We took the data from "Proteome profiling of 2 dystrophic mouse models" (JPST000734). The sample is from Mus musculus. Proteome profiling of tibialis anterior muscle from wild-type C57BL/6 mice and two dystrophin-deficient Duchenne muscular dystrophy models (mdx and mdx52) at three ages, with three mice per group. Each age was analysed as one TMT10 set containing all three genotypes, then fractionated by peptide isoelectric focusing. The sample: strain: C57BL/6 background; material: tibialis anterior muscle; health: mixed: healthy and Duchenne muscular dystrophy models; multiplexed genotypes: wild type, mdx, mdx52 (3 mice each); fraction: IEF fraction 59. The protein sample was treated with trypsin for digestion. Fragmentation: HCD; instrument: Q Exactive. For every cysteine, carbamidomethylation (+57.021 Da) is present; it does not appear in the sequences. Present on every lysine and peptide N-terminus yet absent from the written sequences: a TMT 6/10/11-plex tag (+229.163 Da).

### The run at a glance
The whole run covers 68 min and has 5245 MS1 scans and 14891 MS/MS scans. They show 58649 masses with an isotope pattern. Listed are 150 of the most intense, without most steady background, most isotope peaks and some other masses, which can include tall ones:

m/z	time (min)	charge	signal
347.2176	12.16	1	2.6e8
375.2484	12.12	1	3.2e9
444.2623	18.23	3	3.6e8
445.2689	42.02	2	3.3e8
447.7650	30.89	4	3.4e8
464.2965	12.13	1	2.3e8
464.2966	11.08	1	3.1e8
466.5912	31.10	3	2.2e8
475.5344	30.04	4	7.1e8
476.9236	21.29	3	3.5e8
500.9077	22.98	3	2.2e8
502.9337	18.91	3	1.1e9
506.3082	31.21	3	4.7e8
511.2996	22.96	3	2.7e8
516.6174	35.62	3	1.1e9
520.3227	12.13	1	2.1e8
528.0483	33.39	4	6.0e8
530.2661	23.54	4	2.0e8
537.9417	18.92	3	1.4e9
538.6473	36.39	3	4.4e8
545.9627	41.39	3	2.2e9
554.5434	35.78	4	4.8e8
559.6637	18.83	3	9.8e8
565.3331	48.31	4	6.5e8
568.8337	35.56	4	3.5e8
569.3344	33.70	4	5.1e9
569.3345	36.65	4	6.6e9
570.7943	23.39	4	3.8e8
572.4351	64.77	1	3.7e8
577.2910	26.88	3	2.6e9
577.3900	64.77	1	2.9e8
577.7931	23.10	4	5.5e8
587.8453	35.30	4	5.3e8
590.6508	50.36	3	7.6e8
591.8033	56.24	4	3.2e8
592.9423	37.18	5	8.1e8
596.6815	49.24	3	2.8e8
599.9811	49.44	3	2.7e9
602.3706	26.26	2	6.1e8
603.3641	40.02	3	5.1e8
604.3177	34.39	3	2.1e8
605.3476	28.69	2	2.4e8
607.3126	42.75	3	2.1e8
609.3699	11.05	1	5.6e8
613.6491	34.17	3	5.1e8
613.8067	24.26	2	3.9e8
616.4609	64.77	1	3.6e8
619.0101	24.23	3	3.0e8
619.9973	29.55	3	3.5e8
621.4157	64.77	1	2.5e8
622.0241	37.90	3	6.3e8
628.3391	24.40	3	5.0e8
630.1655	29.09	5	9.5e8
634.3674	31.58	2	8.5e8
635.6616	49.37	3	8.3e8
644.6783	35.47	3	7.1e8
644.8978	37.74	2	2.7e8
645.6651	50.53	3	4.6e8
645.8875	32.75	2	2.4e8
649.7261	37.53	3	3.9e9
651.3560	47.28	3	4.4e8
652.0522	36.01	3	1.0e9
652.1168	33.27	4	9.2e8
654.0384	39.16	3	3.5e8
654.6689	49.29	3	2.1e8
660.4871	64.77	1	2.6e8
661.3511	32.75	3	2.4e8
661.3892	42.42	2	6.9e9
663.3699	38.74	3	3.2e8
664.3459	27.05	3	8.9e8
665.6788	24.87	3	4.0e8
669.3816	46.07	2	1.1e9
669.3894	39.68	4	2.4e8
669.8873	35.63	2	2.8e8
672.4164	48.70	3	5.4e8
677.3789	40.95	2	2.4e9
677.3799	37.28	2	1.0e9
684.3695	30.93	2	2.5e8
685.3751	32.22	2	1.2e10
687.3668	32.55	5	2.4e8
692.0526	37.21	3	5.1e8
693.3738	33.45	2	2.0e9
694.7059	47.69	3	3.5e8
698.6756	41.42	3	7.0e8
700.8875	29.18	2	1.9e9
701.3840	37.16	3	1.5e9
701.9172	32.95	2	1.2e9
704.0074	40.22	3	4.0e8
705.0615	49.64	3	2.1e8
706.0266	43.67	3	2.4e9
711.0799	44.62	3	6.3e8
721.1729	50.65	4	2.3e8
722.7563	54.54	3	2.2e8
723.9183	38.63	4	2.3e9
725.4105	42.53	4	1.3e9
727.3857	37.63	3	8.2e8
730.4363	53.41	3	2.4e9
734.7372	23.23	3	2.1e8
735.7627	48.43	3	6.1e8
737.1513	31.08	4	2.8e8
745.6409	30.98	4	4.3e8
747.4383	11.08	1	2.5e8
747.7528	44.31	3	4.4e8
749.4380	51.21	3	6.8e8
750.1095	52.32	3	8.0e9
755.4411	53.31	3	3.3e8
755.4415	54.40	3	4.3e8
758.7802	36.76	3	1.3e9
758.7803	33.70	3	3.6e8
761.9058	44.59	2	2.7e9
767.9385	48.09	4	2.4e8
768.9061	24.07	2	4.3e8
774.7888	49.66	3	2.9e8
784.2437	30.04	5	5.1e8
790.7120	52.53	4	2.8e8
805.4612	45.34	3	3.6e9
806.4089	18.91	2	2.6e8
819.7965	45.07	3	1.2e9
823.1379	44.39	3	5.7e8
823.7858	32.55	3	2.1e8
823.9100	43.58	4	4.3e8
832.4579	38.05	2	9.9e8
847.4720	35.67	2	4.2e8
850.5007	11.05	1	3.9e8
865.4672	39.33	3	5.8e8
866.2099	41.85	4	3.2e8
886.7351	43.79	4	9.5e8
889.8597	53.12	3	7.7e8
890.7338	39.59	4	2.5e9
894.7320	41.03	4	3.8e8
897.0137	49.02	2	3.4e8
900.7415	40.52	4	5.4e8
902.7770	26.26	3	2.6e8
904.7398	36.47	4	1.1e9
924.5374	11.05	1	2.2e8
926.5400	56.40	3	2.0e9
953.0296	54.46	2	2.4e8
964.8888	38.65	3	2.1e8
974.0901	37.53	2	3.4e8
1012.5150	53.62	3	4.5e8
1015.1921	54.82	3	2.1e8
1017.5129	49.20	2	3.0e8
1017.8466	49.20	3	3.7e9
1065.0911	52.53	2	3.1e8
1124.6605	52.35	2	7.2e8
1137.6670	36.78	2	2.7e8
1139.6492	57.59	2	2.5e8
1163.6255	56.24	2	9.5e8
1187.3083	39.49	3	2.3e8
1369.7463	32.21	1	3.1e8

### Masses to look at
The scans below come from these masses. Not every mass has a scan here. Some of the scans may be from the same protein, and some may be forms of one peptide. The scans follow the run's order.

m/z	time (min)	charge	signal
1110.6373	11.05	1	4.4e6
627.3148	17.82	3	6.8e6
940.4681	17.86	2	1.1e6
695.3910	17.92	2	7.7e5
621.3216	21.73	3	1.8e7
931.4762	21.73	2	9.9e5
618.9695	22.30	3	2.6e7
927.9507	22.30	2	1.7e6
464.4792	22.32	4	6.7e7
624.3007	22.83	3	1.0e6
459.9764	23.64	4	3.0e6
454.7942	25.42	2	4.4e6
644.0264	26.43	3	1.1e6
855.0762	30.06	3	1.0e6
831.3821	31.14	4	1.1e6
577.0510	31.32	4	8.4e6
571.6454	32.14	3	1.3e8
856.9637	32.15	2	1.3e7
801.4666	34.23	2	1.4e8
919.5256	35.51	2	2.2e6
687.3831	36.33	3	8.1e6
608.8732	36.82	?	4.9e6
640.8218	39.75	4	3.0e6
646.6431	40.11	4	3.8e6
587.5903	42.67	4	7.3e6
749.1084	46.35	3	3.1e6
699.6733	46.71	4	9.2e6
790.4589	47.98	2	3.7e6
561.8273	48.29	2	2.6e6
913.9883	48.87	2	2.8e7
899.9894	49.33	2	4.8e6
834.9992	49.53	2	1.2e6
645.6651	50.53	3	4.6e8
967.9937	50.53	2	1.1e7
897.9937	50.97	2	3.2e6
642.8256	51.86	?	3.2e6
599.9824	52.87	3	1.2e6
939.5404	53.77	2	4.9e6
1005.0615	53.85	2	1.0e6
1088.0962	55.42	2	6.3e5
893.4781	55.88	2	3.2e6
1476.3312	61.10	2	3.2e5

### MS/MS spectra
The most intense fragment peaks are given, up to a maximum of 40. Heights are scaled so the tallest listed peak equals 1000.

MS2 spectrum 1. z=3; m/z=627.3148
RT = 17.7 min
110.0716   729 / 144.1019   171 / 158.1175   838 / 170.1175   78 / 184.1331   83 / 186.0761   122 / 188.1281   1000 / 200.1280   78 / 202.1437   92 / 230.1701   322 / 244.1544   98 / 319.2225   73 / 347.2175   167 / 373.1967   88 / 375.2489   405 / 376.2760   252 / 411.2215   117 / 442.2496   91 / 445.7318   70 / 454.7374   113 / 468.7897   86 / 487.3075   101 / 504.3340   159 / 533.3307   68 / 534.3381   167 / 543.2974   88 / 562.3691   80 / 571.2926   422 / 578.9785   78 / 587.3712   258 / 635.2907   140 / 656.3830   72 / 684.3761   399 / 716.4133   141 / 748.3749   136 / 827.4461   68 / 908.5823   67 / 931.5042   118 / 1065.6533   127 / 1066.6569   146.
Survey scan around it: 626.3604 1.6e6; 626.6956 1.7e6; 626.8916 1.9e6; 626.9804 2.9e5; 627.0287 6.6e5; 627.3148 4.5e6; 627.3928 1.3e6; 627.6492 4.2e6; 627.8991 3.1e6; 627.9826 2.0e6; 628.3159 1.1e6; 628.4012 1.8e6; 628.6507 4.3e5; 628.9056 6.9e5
Hits:
#1 M[Oxidation]EELHSQEM[Oxidation]QK (confidence 99%)
Marked peaks:
110.0716: imm(H)
230.1701: cleaved tag
244.1544: y2-NH3++
376.2760: y1
442.2496: b2-CH4SO
445.7318: y5-H2O++
454.7374: y5++
487.3075: y2-NH3
504.3340: y2
571.2926: b3-CH4SO
587.3712: y3-CH4SO
635.2907: b3
684.3761: b4-CH4SO
716.4133: y4-CH4SO
748.3749: b4
931.5042: y6-CH4SO

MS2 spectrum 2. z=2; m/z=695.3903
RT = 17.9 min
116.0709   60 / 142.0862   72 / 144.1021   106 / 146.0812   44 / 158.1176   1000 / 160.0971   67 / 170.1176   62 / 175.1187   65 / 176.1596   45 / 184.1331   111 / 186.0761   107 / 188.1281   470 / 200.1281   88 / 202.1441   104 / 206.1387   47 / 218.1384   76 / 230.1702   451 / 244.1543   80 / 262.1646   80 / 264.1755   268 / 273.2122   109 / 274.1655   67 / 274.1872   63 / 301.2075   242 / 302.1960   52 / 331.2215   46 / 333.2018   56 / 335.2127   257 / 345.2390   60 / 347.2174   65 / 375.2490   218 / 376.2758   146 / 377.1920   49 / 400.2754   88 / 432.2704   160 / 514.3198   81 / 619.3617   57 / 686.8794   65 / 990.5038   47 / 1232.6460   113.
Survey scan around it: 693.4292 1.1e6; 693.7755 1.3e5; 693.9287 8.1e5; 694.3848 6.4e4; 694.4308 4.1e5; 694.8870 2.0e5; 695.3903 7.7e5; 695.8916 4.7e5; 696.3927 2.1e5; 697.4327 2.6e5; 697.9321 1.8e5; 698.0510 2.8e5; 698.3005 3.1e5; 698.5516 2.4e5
Hits:
#1 AVNQENEK (confidence 95%)
Marked peaks:
230.1702: cleaved tag
273.2122: a1
301.2075: b1
376.2758: y1
400.2754: b2
514.3198: b3
619.3617: y3
686.8794: precursor-NH3++
990.5038: y6

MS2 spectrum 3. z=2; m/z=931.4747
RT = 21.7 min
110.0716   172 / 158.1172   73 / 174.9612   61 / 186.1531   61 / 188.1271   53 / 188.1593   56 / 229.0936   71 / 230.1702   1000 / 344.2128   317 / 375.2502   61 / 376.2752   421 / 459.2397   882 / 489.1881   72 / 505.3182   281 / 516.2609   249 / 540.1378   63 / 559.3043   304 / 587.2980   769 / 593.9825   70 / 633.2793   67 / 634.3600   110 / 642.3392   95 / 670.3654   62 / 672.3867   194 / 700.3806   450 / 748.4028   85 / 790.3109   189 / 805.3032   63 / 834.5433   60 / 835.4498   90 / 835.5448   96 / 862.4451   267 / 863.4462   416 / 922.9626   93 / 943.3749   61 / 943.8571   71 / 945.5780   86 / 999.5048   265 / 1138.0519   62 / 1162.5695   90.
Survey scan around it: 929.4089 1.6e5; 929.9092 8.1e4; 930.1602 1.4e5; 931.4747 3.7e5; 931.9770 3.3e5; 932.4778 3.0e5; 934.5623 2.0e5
Hits:
#1 NDGALYHNNEEK (confidence 99%)
Marked peaks:
110.0716: imm(H)
229.0936: internal NN
230.1702: cleaved tag
344.2128: b1
376.2752: y1
459.2397: b2
505.3182: y2
516.2609: b3
559.3043: a4
587.2980: b4
634.3600: y3
672.3867: a5
700.3806: b5
748.4028: y4
835.4498: a6
862.4451: y5
863.4462: b6
922.9626: precursor-NH3++
999.5048: y6
1162.5695: y7

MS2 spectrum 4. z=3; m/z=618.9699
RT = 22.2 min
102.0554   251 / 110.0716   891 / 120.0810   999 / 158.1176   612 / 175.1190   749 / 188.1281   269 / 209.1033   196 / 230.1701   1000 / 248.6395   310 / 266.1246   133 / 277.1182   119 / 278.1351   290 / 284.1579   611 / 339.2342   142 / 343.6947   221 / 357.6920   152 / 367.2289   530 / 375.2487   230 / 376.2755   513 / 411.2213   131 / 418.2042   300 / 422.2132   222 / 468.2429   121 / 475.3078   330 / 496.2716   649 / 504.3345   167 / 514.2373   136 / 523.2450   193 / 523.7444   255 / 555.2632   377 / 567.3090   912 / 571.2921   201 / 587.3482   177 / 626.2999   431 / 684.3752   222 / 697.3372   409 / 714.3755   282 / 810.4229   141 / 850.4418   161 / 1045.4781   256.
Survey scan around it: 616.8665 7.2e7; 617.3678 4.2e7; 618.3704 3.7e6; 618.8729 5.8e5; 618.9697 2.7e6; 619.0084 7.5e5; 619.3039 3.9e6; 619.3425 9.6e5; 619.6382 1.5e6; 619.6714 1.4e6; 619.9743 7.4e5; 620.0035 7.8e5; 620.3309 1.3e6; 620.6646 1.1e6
Hits:
#1 HEAFESDLAAHQDR (confidence 99%)
Marked peaks:
102.0554: imm(E)
110.0716: imm(H)
120.0810: imm(F)
175.1190: y1
209.1033: internal AH
230.1701: cleaved tag
248.6395: b2++
266.1246: internal HQ
277.1182: internal FE
278.1351: y4++
284.1579: b3++
339.2342: a1
357.6920: b4++
367.2289: b1
418.2042: y3
422.2132: b5++
496.2716: b2
514.2373: b7-H2O++
523.2450: b7++
555.2632: y4
567.3090: b3
626.2999: y5
697.3372: y6
714.3755: b4
810.4229: y7
1045.4781: b7

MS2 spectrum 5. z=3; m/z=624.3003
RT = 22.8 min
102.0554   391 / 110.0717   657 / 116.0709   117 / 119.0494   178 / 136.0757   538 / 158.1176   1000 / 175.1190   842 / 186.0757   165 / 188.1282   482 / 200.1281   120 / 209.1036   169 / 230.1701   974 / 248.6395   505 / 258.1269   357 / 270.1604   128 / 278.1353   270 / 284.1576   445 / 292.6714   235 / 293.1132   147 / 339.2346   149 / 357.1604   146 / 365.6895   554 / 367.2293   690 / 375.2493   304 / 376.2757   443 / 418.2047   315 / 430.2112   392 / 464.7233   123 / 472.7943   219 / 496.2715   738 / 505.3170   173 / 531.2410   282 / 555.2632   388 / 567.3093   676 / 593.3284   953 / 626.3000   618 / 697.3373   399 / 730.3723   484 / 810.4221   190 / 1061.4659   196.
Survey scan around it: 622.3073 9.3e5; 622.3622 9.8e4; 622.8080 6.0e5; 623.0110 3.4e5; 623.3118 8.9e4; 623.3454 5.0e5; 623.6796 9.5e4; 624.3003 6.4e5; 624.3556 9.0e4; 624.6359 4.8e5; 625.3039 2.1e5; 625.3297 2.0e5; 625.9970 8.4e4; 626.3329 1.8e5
Hits: no reliable match

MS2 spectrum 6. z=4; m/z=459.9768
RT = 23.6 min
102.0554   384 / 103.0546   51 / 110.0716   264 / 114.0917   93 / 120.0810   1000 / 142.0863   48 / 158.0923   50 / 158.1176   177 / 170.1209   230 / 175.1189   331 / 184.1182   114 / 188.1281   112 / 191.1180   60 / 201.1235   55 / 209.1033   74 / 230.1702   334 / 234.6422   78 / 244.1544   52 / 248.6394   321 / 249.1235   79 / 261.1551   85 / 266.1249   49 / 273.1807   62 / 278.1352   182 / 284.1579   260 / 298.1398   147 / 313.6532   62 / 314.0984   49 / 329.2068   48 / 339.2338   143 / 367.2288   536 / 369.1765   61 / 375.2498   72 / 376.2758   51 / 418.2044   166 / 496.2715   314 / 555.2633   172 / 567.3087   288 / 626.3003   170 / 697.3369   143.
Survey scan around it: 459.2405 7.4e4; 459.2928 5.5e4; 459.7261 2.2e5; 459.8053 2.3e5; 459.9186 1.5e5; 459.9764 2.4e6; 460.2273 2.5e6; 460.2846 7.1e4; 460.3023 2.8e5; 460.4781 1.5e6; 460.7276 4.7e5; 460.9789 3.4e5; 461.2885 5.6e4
Compared with scan 4, the neutral mass is about 18.01 Da lighter. Shared peaks include that scan's b3, b3++, y1, y3, y4, y4++, y5 and y6.
Hits:
#1 HEAFESD[Dehydrated]LAAHQDR (confidence 55%)
#2 HEAFES[Dehydrated]DLAAHQDR (confidence 25%)
#3 HEAFE[Dehydrated]SDLAAHQDR (confidence 10%)
The fragments leave the site open.
Marked peaks (best match):
102.0554: imm(E)
110.0716: imm(H)
120.0810: imm(F)
158.0923: y1-NH3
175.1189: y1
184.1182: b1++
209.1033: internal AH
230.1702: cleaved tag
248.6394: b2++
266.1249: internal HQ
278.1352: y4++
284.1579: b3++
298.1398: internal SD[Dehydrated]L
313.6532: y5++
314.0984: internal ESD[Dehydrated]
339.2338: a1
367.2288: b1
369.1765: internal SD[Dehydrated]LA
418.2044: y3
496.2715: b2
555.2633: y4
567.3087: b3
626.3003: y5
697.3369: y6

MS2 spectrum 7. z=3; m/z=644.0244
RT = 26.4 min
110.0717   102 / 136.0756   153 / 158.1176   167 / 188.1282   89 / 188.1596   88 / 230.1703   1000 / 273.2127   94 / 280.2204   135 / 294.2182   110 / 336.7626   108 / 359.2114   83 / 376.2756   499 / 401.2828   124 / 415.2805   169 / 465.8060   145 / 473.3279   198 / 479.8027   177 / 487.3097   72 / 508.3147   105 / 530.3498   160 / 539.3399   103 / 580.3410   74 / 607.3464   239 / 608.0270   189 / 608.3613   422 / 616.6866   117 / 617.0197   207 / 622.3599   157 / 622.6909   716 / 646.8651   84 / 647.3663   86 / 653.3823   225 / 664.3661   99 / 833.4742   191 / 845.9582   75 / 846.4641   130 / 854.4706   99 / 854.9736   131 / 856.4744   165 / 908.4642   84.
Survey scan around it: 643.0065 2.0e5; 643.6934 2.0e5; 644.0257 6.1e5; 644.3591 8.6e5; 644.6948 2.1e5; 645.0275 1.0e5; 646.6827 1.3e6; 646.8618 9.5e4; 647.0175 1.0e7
Hits:
#1 KLEEGM[Oxidation]DNYK (confidence 99%)
Marked peaks:
136.0756: imm(Y)
230.1703: cleaved tag
294.2182: b1++
376.2756: y1
415.2805: b3++
479.8027: b4++
508.3147: b5++
539.3399: y2
622.6909: precursor-CH4SO+++
653.3823: y3
908.4642: y6-CH4SO

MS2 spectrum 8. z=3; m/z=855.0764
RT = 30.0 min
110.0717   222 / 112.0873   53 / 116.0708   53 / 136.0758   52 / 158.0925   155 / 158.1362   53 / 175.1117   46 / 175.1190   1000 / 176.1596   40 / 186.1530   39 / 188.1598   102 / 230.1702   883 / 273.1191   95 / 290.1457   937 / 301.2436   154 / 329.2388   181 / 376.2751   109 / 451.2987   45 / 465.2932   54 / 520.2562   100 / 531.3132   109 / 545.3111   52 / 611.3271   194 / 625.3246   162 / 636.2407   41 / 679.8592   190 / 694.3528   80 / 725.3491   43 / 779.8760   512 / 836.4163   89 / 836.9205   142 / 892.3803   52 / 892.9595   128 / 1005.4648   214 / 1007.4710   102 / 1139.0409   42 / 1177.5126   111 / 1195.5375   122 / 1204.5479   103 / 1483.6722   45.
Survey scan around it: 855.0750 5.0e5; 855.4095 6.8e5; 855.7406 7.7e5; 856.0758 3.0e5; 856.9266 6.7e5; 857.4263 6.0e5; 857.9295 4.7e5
Hits:
#1 VNKECCHGDLLE[Methyl]CADDR (confidence 90%)
Marked peaks:
110.0717: imm(H)
112.0873: imm(R-NH3)
158.0925: y1-NH3
175.1190: y1
230.1702: cleaved tag
273.1191: y2-NH3
290.1457: y2
301.2436: a1
329.2388: b1
465.2932: b4++
545.3111: b5++
625.3246: b6++
636.2407: y5
779.8760: b9++
836.4163: b10++
836.9205: b10++ isotope
892.3803: y7
892.9595: b11++
1005.4648: y8
1177.5126: y10

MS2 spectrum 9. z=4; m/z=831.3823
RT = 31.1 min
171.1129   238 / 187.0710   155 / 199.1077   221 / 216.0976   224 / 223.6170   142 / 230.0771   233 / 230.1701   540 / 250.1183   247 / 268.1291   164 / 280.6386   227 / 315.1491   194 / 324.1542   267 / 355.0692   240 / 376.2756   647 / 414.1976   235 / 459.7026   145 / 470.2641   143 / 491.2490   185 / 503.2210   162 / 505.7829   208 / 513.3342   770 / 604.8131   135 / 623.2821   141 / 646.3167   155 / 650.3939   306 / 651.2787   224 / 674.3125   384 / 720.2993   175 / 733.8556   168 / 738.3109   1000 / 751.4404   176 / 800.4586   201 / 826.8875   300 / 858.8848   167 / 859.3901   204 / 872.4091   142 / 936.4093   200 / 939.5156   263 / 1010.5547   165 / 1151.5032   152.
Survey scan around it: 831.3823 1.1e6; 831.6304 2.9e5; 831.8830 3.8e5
Hits:
#1 M[Oxidation]NCSPTSQIDNIGEEEM[Oxidation]DASTTHHK (confidence 99%)
Marked peaks:
171.1129: internal IG
187.0710: internal GE
199.1077: internal PT
216.0976: internal SQ
230.0771: internal DN
230.1701: cleaved tag
376.2756: y1
414.1976: internal PTSQ
470.2641: y6++
491.2490: b2
505.7829: y7++
513.3342: y2
623.2821: a3
650.3939: y3
651.2787: b3
674.3125: b4-CH4SO
720.2993: b4-H2O
738.3109: b4
751.4404: y4
826.8875: y13-CH4SO++
858.8848: y13++
859.3901: y13++ isotope
872.4091: b6-CH4SO
936.4093: b6
939.5156: y6
1010.5547: y7
1151.5032: b8

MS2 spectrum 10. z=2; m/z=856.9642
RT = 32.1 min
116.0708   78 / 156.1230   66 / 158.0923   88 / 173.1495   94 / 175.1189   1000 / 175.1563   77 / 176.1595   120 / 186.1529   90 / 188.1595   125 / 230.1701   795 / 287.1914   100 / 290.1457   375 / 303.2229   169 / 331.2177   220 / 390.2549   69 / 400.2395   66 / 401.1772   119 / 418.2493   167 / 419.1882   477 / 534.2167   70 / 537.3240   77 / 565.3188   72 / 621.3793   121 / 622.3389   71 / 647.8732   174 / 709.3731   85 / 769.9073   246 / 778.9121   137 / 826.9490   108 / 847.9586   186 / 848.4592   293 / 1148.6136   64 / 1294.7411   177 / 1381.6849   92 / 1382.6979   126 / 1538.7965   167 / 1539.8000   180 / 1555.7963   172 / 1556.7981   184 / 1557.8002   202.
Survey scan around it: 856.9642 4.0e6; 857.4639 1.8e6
Hits:
#1 TSFGSLKDEDR (confidence 99%)
Marked peaks:
158.0923: y1-NH3
175.1189: y1
230.1701: cleaved tag
290.1457: y2
303.2229: a1
331.2177: b1
390.2549: a2
400.2395: b2-H2O
401.1772: y3-H2O
418.2493: b2
419.1882: y3
534.2167: y4
537.3240: a3
565.3188: b3
622.3389: b4
647.8732: b8++
709.3731: b5
769.9073: b10++
847.9586: precursor-H2O++
848.4592: precursor-H2O++ isotope
1148.6136: y8
1294.7411: b8
1382.6979: y10
1538.7965: b10
1539.8000: b10 isotope

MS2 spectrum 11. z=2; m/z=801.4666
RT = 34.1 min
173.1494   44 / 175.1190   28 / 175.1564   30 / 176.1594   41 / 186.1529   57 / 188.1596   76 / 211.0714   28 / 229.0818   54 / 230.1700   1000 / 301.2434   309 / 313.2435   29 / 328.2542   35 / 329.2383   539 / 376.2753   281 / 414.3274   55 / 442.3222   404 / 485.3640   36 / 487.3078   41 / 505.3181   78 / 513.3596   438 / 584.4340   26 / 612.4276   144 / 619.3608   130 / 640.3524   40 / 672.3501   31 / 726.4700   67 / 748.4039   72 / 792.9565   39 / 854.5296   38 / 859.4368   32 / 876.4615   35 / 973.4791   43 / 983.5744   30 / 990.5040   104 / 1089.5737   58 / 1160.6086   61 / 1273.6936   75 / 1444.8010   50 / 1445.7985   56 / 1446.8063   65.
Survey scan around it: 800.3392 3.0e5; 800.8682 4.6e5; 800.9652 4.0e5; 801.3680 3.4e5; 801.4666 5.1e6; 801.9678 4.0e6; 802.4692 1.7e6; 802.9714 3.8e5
Against scan 2, this peptide measures about 212.15 Da heavier. The peaks in common include scan 2's y1, y3 and y6. Moved by the same mass: scan 2's b1 to 513.3596 (b3 here), b2 to 612.4276 (b4 here), b3 to 726.4700 (b5 here).
Hits:
#1 VLAVNQENEK (confidence 99%)
Marked peaks:
230.1700: cleaved tag
301.2434: a1
329.2383: b1
376.2753: y1
414.3274: a2
442.3222: b2
485.3640: a3
487.3078: y2-H2O
505.3181: y2
513.3596: b3
584.4340: a4
612.4276: b4
619.3608: y3
726.4700: b5
748.4039: y4
792.9565: precursor-NH3++
854.5296: b6
859.4368: y5-NH3
876.4615: y5
973.4791: y6-NH3
983.5744: b7
990.5040: y6
1089.5737: y7
1160.6086: y8
1273.6936: y9

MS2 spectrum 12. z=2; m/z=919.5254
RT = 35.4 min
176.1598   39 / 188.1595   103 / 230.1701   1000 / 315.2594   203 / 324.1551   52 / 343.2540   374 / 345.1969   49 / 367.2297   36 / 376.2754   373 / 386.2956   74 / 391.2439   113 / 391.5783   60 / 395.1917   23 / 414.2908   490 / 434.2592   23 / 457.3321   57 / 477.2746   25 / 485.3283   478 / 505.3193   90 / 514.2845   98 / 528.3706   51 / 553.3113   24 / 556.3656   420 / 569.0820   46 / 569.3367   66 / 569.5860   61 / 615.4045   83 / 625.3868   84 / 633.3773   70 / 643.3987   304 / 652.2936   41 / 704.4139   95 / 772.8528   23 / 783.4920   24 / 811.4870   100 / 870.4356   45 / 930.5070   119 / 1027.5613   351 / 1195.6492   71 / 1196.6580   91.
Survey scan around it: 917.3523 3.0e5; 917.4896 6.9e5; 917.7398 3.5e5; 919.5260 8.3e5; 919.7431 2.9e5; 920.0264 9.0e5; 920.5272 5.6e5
Hits:
#1 LAAASPAPPEAQEK (confidence 99%)
Marked peaks:
230.1701: cleaved tag
315.2594: a1
324.1551: internal PPE
343.2540: b1
376.2754: y1
386.2956: a2
395.1917: internal APPE
414.2908: b2
457.3321: a3
485.3283: b3
505.3193: y2
514.2845: y7++
528.3706: a4
556.3656: b4
615.4045: a5
625.3868: b5-H2O
633.3773: y3
643.3987: b5
652.2936: internal PPEAQE
704.4139: y4
783.4920: a7
811.4870: b7
930.5070: y6
1027.5613: y7
1195.6492: y9
1196.6580: y9 isotope

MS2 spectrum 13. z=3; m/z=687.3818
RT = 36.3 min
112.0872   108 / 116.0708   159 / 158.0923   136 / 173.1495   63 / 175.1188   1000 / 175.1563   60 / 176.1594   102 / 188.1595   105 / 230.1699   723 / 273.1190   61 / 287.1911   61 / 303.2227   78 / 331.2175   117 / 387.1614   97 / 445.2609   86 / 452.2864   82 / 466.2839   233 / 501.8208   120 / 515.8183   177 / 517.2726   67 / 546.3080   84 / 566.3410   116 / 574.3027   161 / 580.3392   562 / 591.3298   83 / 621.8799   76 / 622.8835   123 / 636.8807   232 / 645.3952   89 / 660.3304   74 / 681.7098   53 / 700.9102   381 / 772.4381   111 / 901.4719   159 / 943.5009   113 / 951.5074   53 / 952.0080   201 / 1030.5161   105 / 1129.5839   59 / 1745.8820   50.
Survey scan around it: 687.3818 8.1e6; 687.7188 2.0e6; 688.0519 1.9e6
Hits:
#1 TNEKVELQE[Methyl]LNDR (confidence 90%)
Marked peaks:
112.0872: imm(R-NH3)
158.0923: y1-NH3
175.1188: y1
230.1699: cleaved tag
273.1190: y2-NH3
303.2227: a1
331.2175: b1
387.1614: y3-NH3
445.2609: b2
466.2839: b4++
515.8183: b5++
517.2726: y4
546.3080: a3
574.3027: b3
580.3392: b6++
636.8807: b7++
660.3304: y5
681.7098: precursor-NH3+++
700.9102: b8++
772.4381: b9++
901.4719: y7
1030.5161: y8
1129.5839: y9

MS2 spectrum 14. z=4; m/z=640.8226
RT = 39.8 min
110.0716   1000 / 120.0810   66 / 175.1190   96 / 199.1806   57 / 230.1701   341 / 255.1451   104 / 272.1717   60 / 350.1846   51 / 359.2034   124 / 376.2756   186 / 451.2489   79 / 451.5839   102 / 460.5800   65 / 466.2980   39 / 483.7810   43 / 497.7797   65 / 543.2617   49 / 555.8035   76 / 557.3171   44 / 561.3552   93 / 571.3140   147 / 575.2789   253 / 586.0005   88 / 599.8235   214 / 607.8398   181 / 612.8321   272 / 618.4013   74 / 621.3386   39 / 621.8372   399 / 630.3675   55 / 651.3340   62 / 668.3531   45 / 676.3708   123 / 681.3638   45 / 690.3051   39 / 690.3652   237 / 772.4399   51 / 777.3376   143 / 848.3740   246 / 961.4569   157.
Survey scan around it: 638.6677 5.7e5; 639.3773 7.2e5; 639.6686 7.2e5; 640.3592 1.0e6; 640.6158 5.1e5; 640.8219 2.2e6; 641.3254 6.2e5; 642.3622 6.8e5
Hits:
#1 CEDRP[Oxidation]VVFTHLLASDSESPR (confidence 25%)
#2 CEDRPVVFTH[Oxidation]LLASDSESPR (confidence 10%)
The fragments leave the site open.
Marked peaks (best match):
110.0716: imm(H)
120.0810: imm(F)
175.1190: y1
230.1701: cleaved tag
255.1451: y2-NH3
272.1717: y2
359.2034: y3
575.2789: y5
690.3051: y6
777.3376: y7
848.3740: y8
961.4569: y9

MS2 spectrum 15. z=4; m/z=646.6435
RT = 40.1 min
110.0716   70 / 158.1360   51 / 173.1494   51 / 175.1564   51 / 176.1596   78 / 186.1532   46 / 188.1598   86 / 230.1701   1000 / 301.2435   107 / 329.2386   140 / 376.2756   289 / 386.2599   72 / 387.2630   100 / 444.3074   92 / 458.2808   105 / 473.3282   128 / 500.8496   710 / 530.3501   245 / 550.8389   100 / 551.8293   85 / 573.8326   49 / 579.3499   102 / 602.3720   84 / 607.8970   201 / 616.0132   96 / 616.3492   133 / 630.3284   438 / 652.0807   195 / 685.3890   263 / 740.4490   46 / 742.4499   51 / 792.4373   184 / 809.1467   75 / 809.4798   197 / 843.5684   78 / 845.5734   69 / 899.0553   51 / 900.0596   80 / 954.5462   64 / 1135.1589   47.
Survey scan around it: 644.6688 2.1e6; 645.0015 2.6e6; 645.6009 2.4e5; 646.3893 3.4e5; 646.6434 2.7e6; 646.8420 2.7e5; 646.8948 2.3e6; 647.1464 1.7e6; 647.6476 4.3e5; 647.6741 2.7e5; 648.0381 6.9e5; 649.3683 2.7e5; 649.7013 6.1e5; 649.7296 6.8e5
Hits:
#1 VEGDLKGPDVDIKGPK (confidence 99%)
Marked peaks:
230.1701: cleaved tag
301.2435: a1
329.2386: b1
376.2756: y1
444.3074: y4++
458.2808: b2
473.3282: y2
500.8496: y5++
530.3501: y3
550.8389: b6++
579.3499: b7++
607.8970: y7++
630.3284: b4
652.0807: y12+++
685.3890: b9++
742.4499: y10++
792.4373: b11++

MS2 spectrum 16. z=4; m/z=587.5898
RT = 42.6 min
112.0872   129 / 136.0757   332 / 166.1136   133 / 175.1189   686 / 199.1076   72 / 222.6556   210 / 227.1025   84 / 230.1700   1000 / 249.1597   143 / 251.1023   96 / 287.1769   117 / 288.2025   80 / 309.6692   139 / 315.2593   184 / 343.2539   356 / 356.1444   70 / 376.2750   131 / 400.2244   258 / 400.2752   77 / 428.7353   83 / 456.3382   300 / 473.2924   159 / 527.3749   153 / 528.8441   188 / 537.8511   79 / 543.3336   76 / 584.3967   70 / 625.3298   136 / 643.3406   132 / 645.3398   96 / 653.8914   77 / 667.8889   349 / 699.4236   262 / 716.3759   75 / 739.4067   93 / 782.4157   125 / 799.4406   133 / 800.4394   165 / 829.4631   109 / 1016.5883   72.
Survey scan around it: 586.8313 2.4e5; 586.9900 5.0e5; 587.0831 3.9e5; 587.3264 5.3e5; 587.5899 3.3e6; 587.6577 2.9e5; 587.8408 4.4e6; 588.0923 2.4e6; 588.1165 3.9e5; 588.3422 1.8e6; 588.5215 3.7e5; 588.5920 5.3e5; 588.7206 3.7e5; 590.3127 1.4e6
Hits:
#1 ILAGDKN[Deamidated]YITPEELRR (confidence 90%)
Marked peaks:
112.0872: imm(R-NH3)
136.0757: imm(Y)
166.1136: y2++
175.1189: y1
199.1076: internal TP
222.6556: y3++
227.1025: internal PE
230.1700: cleaved tag
287.1769: y4++
315.2593: a1
343.2539: b1
356.1444: internal PEE
400.2244: y6++
456.3382: b2
473.2924: internal DK
527.3749: b3
528.8441: b6++
584.3967: b4
625.3298: internal PEELR
645.3398: internal GDKN[Deamidated]
667.8889: b8++
699.4236: b5
782.4157: y6-NH3
799.4406: y6

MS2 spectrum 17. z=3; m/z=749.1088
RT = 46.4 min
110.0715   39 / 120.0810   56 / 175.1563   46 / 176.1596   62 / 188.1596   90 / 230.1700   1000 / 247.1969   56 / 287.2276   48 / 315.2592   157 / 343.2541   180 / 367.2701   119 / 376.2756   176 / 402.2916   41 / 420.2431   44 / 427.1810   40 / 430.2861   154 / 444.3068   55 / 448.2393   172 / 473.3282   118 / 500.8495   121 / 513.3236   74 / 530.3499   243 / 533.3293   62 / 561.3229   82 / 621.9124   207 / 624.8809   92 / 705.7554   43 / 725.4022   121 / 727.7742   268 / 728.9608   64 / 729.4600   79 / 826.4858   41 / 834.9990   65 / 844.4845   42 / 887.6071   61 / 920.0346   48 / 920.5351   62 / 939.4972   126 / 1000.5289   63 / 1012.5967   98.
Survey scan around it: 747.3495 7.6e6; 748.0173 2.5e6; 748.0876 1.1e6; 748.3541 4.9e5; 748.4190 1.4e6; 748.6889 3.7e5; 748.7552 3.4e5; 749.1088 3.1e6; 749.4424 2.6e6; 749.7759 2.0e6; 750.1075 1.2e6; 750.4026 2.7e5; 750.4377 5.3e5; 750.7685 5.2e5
Hits:
#1 ISM[Oxidation]PDVDLELKGPK (confidence 99%)
Marked peaks:
230.1700: cleaved tag
315.2592: a1
343.2541: b1
376.2756: y1
402.2916: a2
427.1810: internal PDVD
430.2861: b2
444.3068: y4++
473.3282: y2
500.8495: y5++
513.3236: y3-NH3
530.3499: y3
621.9124: y7++
725.4022: b5-CH4SO
727.7742: precursor-CH4SO+++
728.9608: y9++
729.4600: y9++ isotope
826.4858: y11-NH3++
834.9990: y11++
887.6071: y4
939.4972: b7-CH4SO

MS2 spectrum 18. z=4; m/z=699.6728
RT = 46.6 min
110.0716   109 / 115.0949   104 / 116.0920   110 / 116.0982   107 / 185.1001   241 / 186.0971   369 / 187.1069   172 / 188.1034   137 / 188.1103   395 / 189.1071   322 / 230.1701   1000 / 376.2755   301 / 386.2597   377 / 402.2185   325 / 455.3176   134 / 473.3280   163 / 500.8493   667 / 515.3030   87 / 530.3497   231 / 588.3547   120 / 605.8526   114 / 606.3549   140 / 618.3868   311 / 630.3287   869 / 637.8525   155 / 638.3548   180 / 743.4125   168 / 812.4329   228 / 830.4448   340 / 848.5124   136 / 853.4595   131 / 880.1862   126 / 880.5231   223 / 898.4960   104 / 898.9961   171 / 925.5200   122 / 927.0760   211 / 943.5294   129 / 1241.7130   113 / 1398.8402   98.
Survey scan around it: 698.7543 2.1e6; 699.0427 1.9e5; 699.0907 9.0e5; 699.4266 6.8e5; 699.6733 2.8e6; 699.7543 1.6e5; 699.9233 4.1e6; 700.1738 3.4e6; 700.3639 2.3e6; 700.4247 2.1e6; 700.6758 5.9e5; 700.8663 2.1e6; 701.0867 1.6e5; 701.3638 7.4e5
Hits:
#1 GDLDISIPKPEGDLKGPK (confidence 99%)
Marked peaks:
230.1701: cleaved tag
376.2755: y1
402.2185: b2
455.3176: y2-H2O
473.3280: y2
500.8493: y5++
515.3030: b3
530.3497: y3
618.3868: y11+++
630.3287: b4
743.4125: b5
812.4329: b6-H2O
830.4448: b6
853.4595: internal PKPEGD
898.4960: b13++
898.9961: b13++ isotope
925.5200: b7-H2O
927.0760: y11++
943.5294: b7
1398.8402: y9

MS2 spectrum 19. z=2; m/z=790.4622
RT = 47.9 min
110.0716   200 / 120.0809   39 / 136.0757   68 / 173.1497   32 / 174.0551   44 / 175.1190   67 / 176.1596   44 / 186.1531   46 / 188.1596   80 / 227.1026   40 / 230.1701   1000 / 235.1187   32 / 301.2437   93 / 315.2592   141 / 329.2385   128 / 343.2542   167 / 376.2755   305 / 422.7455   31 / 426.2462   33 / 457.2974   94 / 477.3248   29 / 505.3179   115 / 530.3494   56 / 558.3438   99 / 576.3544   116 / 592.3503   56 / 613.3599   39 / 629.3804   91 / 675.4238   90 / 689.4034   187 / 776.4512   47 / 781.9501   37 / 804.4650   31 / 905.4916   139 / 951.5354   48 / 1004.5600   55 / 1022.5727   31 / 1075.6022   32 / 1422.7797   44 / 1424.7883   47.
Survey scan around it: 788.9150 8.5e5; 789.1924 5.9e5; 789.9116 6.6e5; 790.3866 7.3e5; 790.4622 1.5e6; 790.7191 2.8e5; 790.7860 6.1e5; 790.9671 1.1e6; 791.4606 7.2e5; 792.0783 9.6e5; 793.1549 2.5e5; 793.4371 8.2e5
Hits:
#1 LNTAFEVAEK (confidence 99%)
Marked peaks:
120.0809: imm(F)
230.1701: cleaved tag
315.2592: a1
343.2542: b1
376.2755: y1
457.2974: b2
505.3179: y2
530.3494: a3
558.3438: b3
576.3544: y3
629.3804: b4
675.4238: y4
776.4512: b5
781.9501: precursor-NH3++
804.4650: y5
905.4916: b6
951.5354: y6
1004.5600: b7
1022.5727: y7
1075.6022: b8

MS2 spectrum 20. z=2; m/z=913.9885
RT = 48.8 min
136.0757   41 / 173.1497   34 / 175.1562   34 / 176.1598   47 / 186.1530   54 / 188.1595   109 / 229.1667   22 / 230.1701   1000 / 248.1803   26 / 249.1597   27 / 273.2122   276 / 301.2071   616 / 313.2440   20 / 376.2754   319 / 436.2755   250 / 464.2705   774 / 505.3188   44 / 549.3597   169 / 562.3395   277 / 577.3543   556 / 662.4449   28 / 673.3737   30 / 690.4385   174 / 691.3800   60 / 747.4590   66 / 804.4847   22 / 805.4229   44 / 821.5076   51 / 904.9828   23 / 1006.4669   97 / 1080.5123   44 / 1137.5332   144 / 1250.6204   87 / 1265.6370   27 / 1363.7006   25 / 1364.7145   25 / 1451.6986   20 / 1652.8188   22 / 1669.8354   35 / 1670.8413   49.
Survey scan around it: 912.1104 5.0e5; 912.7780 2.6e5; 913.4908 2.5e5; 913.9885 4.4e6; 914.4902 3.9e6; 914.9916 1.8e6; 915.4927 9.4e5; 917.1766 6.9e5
Hits:
#1 AYLLGGW[Dioxidation]NEGEK (confidence 90%)
Marked peaks:
136.0757: imm(Y)
230.1701: cleaved tag
273.2122: a1
301.2071: b1
376.2754: y1
436.2755: a2
464.2705: b2
505.3188: y2
549.3597: a3
562.3395: y3
577.3543: b3
662.4449: a4
673.3737: y4-H2O
690.4385: b4
691.3800: y4
747.4590: b5
804.4847: b6
805.4229: y5
904.9828: precursor-H2O++
1006.4669: y6-NH3
1080.5123: y7
1137.5332: y8
1250.6204: y9
1265.6370: b9
1363.7006: y10
1364.7145: y10 isotope
1451.6986: b11

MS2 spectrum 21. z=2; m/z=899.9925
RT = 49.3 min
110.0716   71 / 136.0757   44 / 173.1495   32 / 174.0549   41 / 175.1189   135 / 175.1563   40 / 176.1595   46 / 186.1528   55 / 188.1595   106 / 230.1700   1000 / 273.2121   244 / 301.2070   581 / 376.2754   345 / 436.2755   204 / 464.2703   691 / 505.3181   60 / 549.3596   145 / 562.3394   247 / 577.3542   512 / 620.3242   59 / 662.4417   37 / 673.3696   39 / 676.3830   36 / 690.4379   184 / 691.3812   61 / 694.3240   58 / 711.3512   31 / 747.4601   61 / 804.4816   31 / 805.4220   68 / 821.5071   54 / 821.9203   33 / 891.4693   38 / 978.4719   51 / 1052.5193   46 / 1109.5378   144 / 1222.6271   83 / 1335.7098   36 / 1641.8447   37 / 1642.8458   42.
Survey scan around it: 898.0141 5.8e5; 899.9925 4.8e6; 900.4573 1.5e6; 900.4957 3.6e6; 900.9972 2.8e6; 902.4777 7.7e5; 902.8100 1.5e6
Against scan 20, this peptide measures about 27.99 Da lighter. Shared peaks include scan 20's b4, b5, b6, y1, y2, y3, y4 and y5. Shifted by that mass: that scan's y7 to 1052.5193, y8 to 1109.5378, y9 to 1222.6271, y10 to 1335.7098.
Hits:
#1 AYLLGGW[Trp->Kynurenin]NEGEK (confidence 90%)
Marked peaks:
136.0757: imm(Y)
230.1700: cleaved tag
273.2121: a1
301.2070: b1
376.2754: y1
436.2755: a2
464.2703: b2
505.3181: y2
549.3596: a3
562.3394: y3
577.3542: b3
662.4417: a4
673.3696: y4-H2O
690.4379: b4
691.3812: y4
747.4601: b5
804.4816: b6
805.4220: y5
891.4693: precursor-NH3++
978.4719: y6-NH3
1052.5193: y7
1109.5378: y8
1222.6271: y9
1335.7098: y10

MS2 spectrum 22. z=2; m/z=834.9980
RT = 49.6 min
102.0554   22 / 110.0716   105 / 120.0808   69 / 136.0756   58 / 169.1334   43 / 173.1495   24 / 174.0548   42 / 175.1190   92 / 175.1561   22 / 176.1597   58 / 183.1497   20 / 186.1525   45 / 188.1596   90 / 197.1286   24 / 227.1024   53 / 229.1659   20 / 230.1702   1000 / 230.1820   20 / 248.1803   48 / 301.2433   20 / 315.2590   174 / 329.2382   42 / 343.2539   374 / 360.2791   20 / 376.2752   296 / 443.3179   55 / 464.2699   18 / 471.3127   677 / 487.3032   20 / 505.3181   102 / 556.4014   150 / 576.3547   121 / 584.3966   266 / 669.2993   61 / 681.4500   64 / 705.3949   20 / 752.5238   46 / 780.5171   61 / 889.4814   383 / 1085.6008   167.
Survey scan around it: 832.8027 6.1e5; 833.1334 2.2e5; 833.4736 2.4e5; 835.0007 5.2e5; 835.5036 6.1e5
Hits:
#1 IQLPVPSEAEK (confidence 99%)
Marked peaks:
102.0554: imm(E)
169.1334: internal PV-CO
197.1286: internal PV
230.1702: cleaved tag
315.2590: a1
343.2539: b1
376.2752: y1
443.3179: a2
471.3127: b2
487.3032: y2-H2O
505.3181: y2
556.4014: a3
576.3547: y3
584.3966: b3
681.4500: b4
705.3949: y4
752.5238: a5
780.5171: b5
889.4814: y6
1085.6008: y8

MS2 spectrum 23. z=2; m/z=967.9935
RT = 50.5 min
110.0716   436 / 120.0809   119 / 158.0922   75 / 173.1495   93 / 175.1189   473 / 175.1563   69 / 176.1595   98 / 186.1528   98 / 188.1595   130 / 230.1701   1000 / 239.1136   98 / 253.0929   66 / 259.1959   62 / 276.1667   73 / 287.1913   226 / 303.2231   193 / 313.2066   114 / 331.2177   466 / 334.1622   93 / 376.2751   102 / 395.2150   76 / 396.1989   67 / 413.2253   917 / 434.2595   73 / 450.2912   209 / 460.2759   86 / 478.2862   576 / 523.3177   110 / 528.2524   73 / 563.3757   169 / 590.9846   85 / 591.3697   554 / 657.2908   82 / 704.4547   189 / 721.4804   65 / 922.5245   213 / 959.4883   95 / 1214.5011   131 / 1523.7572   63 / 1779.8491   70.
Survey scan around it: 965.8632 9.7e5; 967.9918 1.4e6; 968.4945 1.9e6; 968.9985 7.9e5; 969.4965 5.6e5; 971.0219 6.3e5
Hits:
#1 TFLIW[Dioxidation]INEEDHTR (confidence 90%)
Marked peaks:
110.0716: imm(H)
120.0809: imm(F)
158.0922: y1-NH3
175.1189: y1
230.1701: cleaved tag
239.1136: internal HT
253.0929: internal DH
276.1667: y2
303.2231: a1
331.2177: b1
395.2150: y3-H2O
396.1989: y3-NH3
413.2253: y3
450.2912: a2
460.2759: b2-H2O
478.2862: b2
528.2524: y4
563.3757: a3
591.3697: b3
657.2908: y5
704.4547: b4
922.5245: b5
959.4883: precursor-NH3++
1214.5011: y9-NH3

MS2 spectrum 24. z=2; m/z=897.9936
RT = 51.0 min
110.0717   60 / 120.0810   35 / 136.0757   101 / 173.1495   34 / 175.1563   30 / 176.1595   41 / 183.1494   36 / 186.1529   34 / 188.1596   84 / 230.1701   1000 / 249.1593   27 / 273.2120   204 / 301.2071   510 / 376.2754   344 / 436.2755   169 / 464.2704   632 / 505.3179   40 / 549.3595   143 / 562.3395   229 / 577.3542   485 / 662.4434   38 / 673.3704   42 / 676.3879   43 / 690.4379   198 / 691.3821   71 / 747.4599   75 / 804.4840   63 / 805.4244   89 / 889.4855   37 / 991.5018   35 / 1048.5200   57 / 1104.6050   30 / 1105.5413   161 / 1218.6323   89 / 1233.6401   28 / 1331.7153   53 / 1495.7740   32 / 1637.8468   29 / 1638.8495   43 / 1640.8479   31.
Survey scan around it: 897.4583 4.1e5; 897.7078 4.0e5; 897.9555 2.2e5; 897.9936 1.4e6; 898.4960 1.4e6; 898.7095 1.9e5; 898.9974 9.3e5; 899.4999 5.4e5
Against scan 21, the neutral mass is about 4.00 Da lighter. Recurring here: that scan's b4, b5, b6, y1, y2, y3, y4 and y5. Shifted by that mass: scan 21's y7 to 1048.5200, y8 to 1105.5413, y9 to 1218.6323, y10 to 1331.7153.
Hits:
#1 AYLLGGWNEGEK (confidence 99%)
Marked peaks:
136.0757: imm(Y)
230.1701: cleaved tag
273.2120: a1
301.2071: b1
376.2754: y1
436.2755: a2
464.2704: b2
505.3179: y2
549.3595: a3
562.3395: y3
577.3542: b3
662.4434: a4
673.3704: y4-H2O
690.4379: b4
691.3821: y4
747.4599: b5
804.4840: b6
805.4244: y5
889.4855: precursor-NH3++
991.5018: y6
1048.5200: y7
1104.6050: b8
1105.5413: y8
1218.6323: y9
1233.6401: b9
1331.7153: y10

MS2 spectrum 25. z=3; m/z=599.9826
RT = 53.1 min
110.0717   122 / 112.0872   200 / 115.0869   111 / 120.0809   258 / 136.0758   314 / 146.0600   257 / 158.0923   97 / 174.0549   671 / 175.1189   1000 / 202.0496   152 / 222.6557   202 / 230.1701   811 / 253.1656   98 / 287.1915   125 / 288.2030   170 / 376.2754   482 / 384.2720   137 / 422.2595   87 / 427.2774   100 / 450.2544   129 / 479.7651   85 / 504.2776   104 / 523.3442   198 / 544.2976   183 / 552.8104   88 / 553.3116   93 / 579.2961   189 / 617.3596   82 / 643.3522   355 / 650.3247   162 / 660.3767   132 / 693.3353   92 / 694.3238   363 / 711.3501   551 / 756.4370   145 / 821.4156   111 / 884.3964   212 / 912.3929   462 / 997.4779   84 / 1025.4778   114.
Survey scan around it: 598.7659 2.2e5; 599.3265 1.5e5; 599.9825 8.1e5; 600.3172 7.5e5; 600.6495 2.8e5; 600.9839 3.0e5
Hits:
#1 GYEDW[Dioxidation]LLSEIRR (confidence 90%)
Marked peaks:
112.0872: imm(R-NH3)
136.0758: imm(Y)
158.0923: y1-NH3
175.1189: y1
222.6557: y3++
230.1701: cleaved tag
287.1915: b1
422.2595: a2
427.2774: y3-NH3
450.2544: b2
544.2976: y8-NH3++
552.8104: y8++
553.3116: y8++ isotope
579.2961: b3
643.3522: y5-NH3
660.3767: y5
694.3238: b4
756.4370: y6-NH3
884.3964: a5
912.3929: b5
997.4779: a6
1025.4778: b6

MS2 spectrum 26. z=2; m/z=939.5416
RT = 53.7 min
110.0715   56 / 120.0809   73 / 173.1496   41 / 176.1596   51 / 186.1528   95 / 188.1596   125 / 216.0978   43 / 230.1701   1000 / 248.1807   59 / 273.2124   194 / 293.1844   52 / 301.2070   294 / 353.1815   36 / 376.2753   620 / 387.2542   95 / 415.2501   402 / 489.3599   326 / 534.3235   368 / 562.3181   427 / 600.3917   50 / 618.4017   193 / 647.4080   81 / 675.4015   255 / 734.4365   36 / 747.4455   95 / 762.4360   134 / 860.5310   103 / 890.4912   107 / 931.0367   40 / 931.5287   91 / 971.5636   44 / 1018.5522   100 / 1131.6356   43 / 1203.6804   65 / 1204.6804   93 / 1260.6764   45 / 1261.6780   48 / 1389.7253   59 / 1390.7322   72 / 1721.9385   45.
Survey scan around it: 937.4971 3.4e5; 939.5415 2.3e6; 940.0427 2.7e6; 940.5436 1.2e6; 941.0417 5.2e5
Hits:
#1 ANFLSQQLEEIK (confidence 99%)
Marked peaks:
120.0809: imm(F)
216.0978: internal SQ
230.1701: cleaved tag
273.2124: a1
301.2070: b1
376.2753: y1
387.2542: a2
415.2501: b2
489.3599: y2
534.3235: a3
562.3181: b3
600.3917: y3-H2O
618.4017: y3
647.4080: a4
675.4015: b4
734.4365: a5
747.4455: y4
762.4360: b5
860.5310: y5
890.4912: b6
971.5636: y6-NH3
1018.5522: b7
1131.6356: b8
1203.6804: y8
1204.6804: y8 isotope
1260.6764: b9
1261.6780: b9 isotope
1389.7253: b10
1390.7322: b10 isotope

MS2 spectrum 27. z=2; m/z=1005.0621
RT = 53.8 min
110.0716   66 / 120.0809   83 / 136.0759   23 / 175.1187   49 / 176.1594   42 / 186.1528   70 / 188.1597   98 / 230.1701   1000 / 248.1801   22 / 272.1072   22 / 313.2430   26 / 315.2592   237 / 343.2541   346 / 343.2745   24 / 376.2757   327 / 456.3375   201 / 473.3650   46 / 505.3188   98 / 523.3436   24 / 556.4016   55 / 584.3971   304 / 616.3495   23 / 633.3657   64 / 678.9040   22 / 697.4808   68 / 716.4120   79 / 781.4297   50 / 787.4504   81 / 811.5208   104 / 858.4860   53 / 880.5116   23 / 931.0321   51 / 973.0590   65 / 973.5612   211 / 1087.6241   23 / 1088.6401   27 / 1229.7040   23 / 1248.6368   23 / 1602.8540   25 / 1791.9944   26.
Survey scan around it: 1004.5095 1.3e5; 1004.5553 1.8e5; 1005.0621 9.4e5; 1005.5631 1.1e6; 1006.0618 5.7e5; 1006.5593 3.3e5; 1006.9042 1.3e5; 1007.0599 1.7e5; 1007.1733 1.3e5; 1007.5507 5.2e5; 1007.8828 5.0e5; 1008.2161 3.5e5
Hits:
#1 ILQLNFEAAM[Oxidation]QEK (confidence 99%)
Marked peaks:
120.0809: imm(F)
230.1701: cleaved tag
315.2592: a1
343.2541: b1
376.2757: y1
456.3375: b2
505.3188: y2
556.4016: a3
584.3971: b3
616.3495: y3-NH3
697.4808: b4
716.4120: y4-CH4SO
787.4504: y5-CH4SO
811.5208: b5
858.4860: y6-CH4SO
973.0590: precursor-CH4SO++
1087.6241: b7
1229.7040: b9
1248.6368: y9-CH4SO

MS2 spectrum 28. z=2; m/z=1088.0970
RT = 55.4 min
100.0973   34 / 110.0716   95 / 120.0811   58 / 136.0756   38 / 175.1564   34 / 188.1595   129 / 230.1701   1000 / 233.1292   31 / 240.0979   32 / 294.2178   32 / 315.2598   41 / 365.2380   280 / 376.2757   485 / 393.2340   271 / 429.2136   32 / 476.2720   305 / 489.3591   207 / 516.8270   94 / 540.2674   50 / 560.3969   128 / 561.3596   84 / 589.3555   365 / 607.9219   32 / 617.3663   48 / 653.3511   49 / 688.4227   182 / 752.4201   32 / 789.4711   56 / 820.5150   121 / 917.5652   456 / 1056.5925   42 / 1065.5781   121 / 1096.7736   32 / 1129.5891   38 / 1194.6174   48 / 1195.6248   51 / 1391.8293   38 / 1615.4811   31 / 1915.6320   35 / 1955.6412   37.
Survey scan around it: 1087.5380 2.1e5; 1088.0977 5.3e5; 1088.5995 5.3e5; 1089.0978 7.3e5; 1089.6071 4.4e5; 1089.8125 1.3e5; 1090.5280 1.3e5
Hits:
#1 YM[Oxidation]LVTFEEPPYAIK (confidence 99%)
Marked peaks:
120.0811: imm(F)
136.0756: imm(Y)
230.1701: cleaved tag
365.2380: a1
376.2757: y1
393.2340: b1
429.2136: internal PPYA
476.2720: b2-CH4SO
489.3591: y2
540.2674: b2
560.3969: y3
589.3555: b3-CH4SO
653.3511: b3
688.4227: b4-CH4SO
752.4201: b4
789.4711: b5-CH4SO
820.5150: y5
917.5652: y6
1065.5781: b7-CH4SO
1129.5891: b7
1194.6174: b8-CH4SO
1195.6248: b8-CH4SO isotope

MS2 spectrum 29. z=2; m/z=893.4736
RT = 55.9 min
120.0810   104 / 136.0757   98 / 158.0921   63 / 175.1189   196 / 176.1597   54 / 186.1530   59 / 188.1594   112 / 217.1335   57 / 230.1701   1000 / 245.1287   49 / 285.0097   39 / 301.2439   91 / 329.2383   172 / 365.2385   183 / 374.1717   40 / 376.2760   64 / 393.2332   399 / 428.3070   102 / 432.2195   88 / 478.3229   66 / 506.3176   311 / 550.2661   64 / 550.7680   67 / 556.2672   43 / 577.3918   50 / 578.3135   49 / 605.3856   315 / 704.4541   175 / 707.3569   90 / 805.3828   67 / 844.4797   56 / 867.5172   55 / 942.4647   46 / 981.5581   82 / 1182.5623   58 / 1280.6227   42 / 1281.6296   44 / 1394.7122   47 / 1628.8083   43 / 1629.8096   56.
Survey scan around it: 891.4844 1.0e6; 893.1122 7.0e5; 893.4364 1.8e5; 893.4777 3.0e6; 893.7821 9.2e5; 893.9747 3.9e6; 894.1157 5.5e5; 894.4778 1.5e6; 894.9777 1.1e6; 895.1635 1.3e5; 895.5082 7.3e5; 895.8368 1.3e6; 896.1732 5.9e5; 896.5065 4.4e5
Hits:
#1 YLVVYNPFEQER (confidence 99%)
Marked peaks:
120.0810: imm(F)
136.0757: imm(Y)
158.0921: y1-NH3
175.1189: y1
217.1335: internal PF-CO
230.1701: cleaved tag
245.1287: internal PF
365.2385: a1
374.1717: internal PFE
393.2332: b1
432.2195: y3
478.3229: a2
506.3176: b2
577.3918: a3
605.3856: b3
704.4541: b4
805.3828: y6
867.5172: b5
981.5581: b6
1280.6227: y10
1281.6296: y10 isotope

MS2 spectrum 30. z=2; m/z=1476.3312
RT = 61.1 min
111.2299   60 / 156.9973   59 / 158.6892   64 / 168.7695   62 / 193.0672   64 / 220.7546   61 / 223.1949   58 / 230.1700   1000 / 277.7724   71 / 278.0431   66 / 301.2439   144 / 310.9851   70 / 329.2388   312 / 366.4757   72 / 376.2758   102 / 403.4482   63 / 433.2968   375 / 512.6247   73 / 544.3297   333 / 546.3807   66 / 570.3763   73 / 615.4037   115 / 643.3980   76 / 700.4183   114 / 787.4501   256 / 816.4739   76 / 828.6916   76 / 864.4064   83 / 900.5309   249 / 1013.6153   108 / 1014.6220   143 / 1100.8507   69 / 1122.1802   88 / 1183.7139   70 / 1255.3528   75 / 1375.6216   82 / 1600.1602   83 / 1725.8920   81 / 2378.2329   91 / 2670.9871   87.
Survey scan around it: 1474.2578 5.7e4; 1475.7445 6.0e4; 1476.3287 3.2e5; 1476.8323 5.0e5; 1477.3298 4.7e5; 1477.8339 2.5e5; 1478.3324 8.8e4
Hits:
#1 VTNVGSLLLTPQENESLFSFLGK (confidence 90%)
Marked peaks:
230.1700: cleaved tag
301.2439: a1
329.2388: b1
376.2758: y1
433.2968: y2
544.3297: b3
546.3807: y3
615.4037: a4
643.3980: b4
700.4183: b5
787.4501: b6
900.5309: b7
1013.6153: b8

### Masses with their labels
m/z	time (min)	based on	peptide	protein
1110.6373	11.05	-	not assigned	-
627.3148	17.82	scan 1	M[Oxidation]EELHSQEM[Oxidation]QK	Sfpq
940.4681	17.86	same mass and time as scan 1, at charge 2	M[Oxidation]EELHSQEM[Oxidation]QK	Sfpq
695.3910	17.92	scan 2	AVNQENEK	Actn3
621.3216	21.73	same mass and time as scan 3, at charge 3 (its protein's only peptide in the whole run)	NDGALYHNNEEK	Spryd7 (rests on one peptide)
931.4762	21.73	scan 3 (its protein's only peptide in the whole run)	NDGALYHNNEEK	Spryd7 (rests on one peptide)
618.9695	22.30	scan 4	HEAFESDLAAHQDR	Actn3 (or a close relative)
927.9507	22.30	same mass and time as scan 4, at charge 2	HEAFESDLAAHQDR	Actn3 (or a close relative)
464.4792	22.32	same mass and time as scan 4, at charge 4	HEAFESDLAAHQDR	Actn3 (or a close relative)
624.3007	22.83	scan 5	not assigned	-
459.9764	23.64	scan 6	HEAFESD[Dehydrated]LAAHQDR (site uncertain)	Actn3 (or a close relative)
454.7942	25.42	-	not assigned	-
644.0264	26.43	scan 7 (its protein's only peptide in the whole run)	KLEEGM[Oxidation]DNYK	Gsto1 (rests on one peptide)
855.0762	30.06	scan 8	VNKECCHGDLLE[Methyl]CADDR	Alb
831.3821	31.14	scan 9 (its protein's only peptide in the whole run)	M[Oxidation]NCSPTSQIDNIGEEEM[Oxidation]DASTTHHK	Akt3 (rests on one peptide)
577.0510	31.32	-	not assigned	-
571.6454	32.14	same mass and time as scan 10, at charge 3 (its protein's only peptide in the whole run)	TSFGSLKDEDR	Ndufv1 (rests on one peptide)
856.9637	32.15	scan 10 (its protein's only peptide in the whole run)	TSFGSLKDEDR	Ndufv1 (rests on one peptide)
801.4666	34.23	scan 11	VLAVNQENEK	Actn3
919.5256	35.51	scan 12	LAAASPAPPEAQEK	Cox17
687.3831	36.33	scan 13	TNEKVELQE[Methyl]LNDR	Des (or a close relative)
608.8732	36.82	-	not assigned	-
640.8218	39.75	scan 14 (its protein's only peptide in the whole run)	CEDRP[Oxidation]VVFTHLLASDSESPR (only a guess)	UPF0598 protein C8orf82 homolog (Q8VE95), if the peptide is right (rests on one peptide)
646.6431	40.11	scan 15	VEGDLKGPDVDIKGPK	Ahnak
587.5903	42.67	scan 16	ILAGDKN[Deamidated]YITPEELRR	Actn3
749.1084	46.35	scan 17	ISM[Oxidation]PDVDLELKGPK	Ahnak
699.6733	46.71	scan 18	GDLDISIPKPEGDLKGPK	Ahnak
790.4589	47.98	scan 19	LNTAFEVAEK	Actn3
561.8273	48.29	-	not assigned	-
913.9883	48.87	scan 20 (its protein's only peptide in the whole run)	AYLLGGW[Dioxidation]NEGEK	Klhl31 (rests on one peptide)
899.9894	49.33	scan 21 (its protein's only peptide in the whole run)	AYLLGGW[Trp->Kynurenin]NEGEK	Klhl31 (rests on one peptide)
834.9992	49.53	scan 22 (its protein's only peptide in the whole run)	IQLPVPSEAEK	Clec16a (rests on one peptide)
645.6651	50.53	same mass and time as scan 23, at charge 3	TFLIW[Dioxidation]INEEDHTR	Ckmt2
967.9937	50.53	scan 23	TFLIW[Dioxidation]INEEDHTR	Ckmt2
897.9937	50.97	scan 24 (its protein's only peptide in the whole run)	AYLLGGWNEGEK	Klhl31 (rests on one peptide)
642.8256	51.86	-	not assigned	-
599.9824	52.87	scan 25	GYEDW[Dioxidation]LLSEIRR	Actn3
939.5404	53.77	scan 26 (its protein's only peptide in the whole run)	ANFLSQQLEEIK	Filip1 (rests on one peptide)
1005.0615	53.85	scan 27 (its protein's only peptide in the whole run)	ILQLNFEAAM[Oxidation]QEK	Dock9 (rests on one peptide)
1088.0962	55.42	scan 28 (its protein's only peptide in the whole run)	YM[Oxidation]LVTFEEPPYAIK	Ints6 (rests on one peptide)
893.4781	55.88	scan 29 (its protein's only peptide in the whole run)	YLVVYNPFEQER	Man2a1 (rests on one peptide)
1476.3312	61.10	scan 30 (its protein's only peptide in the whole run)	VTNVGSLLLTPQENESLFSFLGK	Wasl (rests on one peptide)

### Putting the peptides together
- Scans 2, 4, 6, 11, 16, 19 and 25: 6 peptides of Alpha-actinin-3 (Actn3, O88990). These scans cover residues 218-227, 278-287, 390-401, 450-463 and 843-858 of its 900 residues. 1 of the peptides could also come from a close relative.
- Scans 15, 17 and 18: 3 peptides of AHNAK nucleoprotein (Ahnak, E9Q616). These scans cover residues 2716-2731, 4313-4330 and 4627-4640 of its 5656 residues.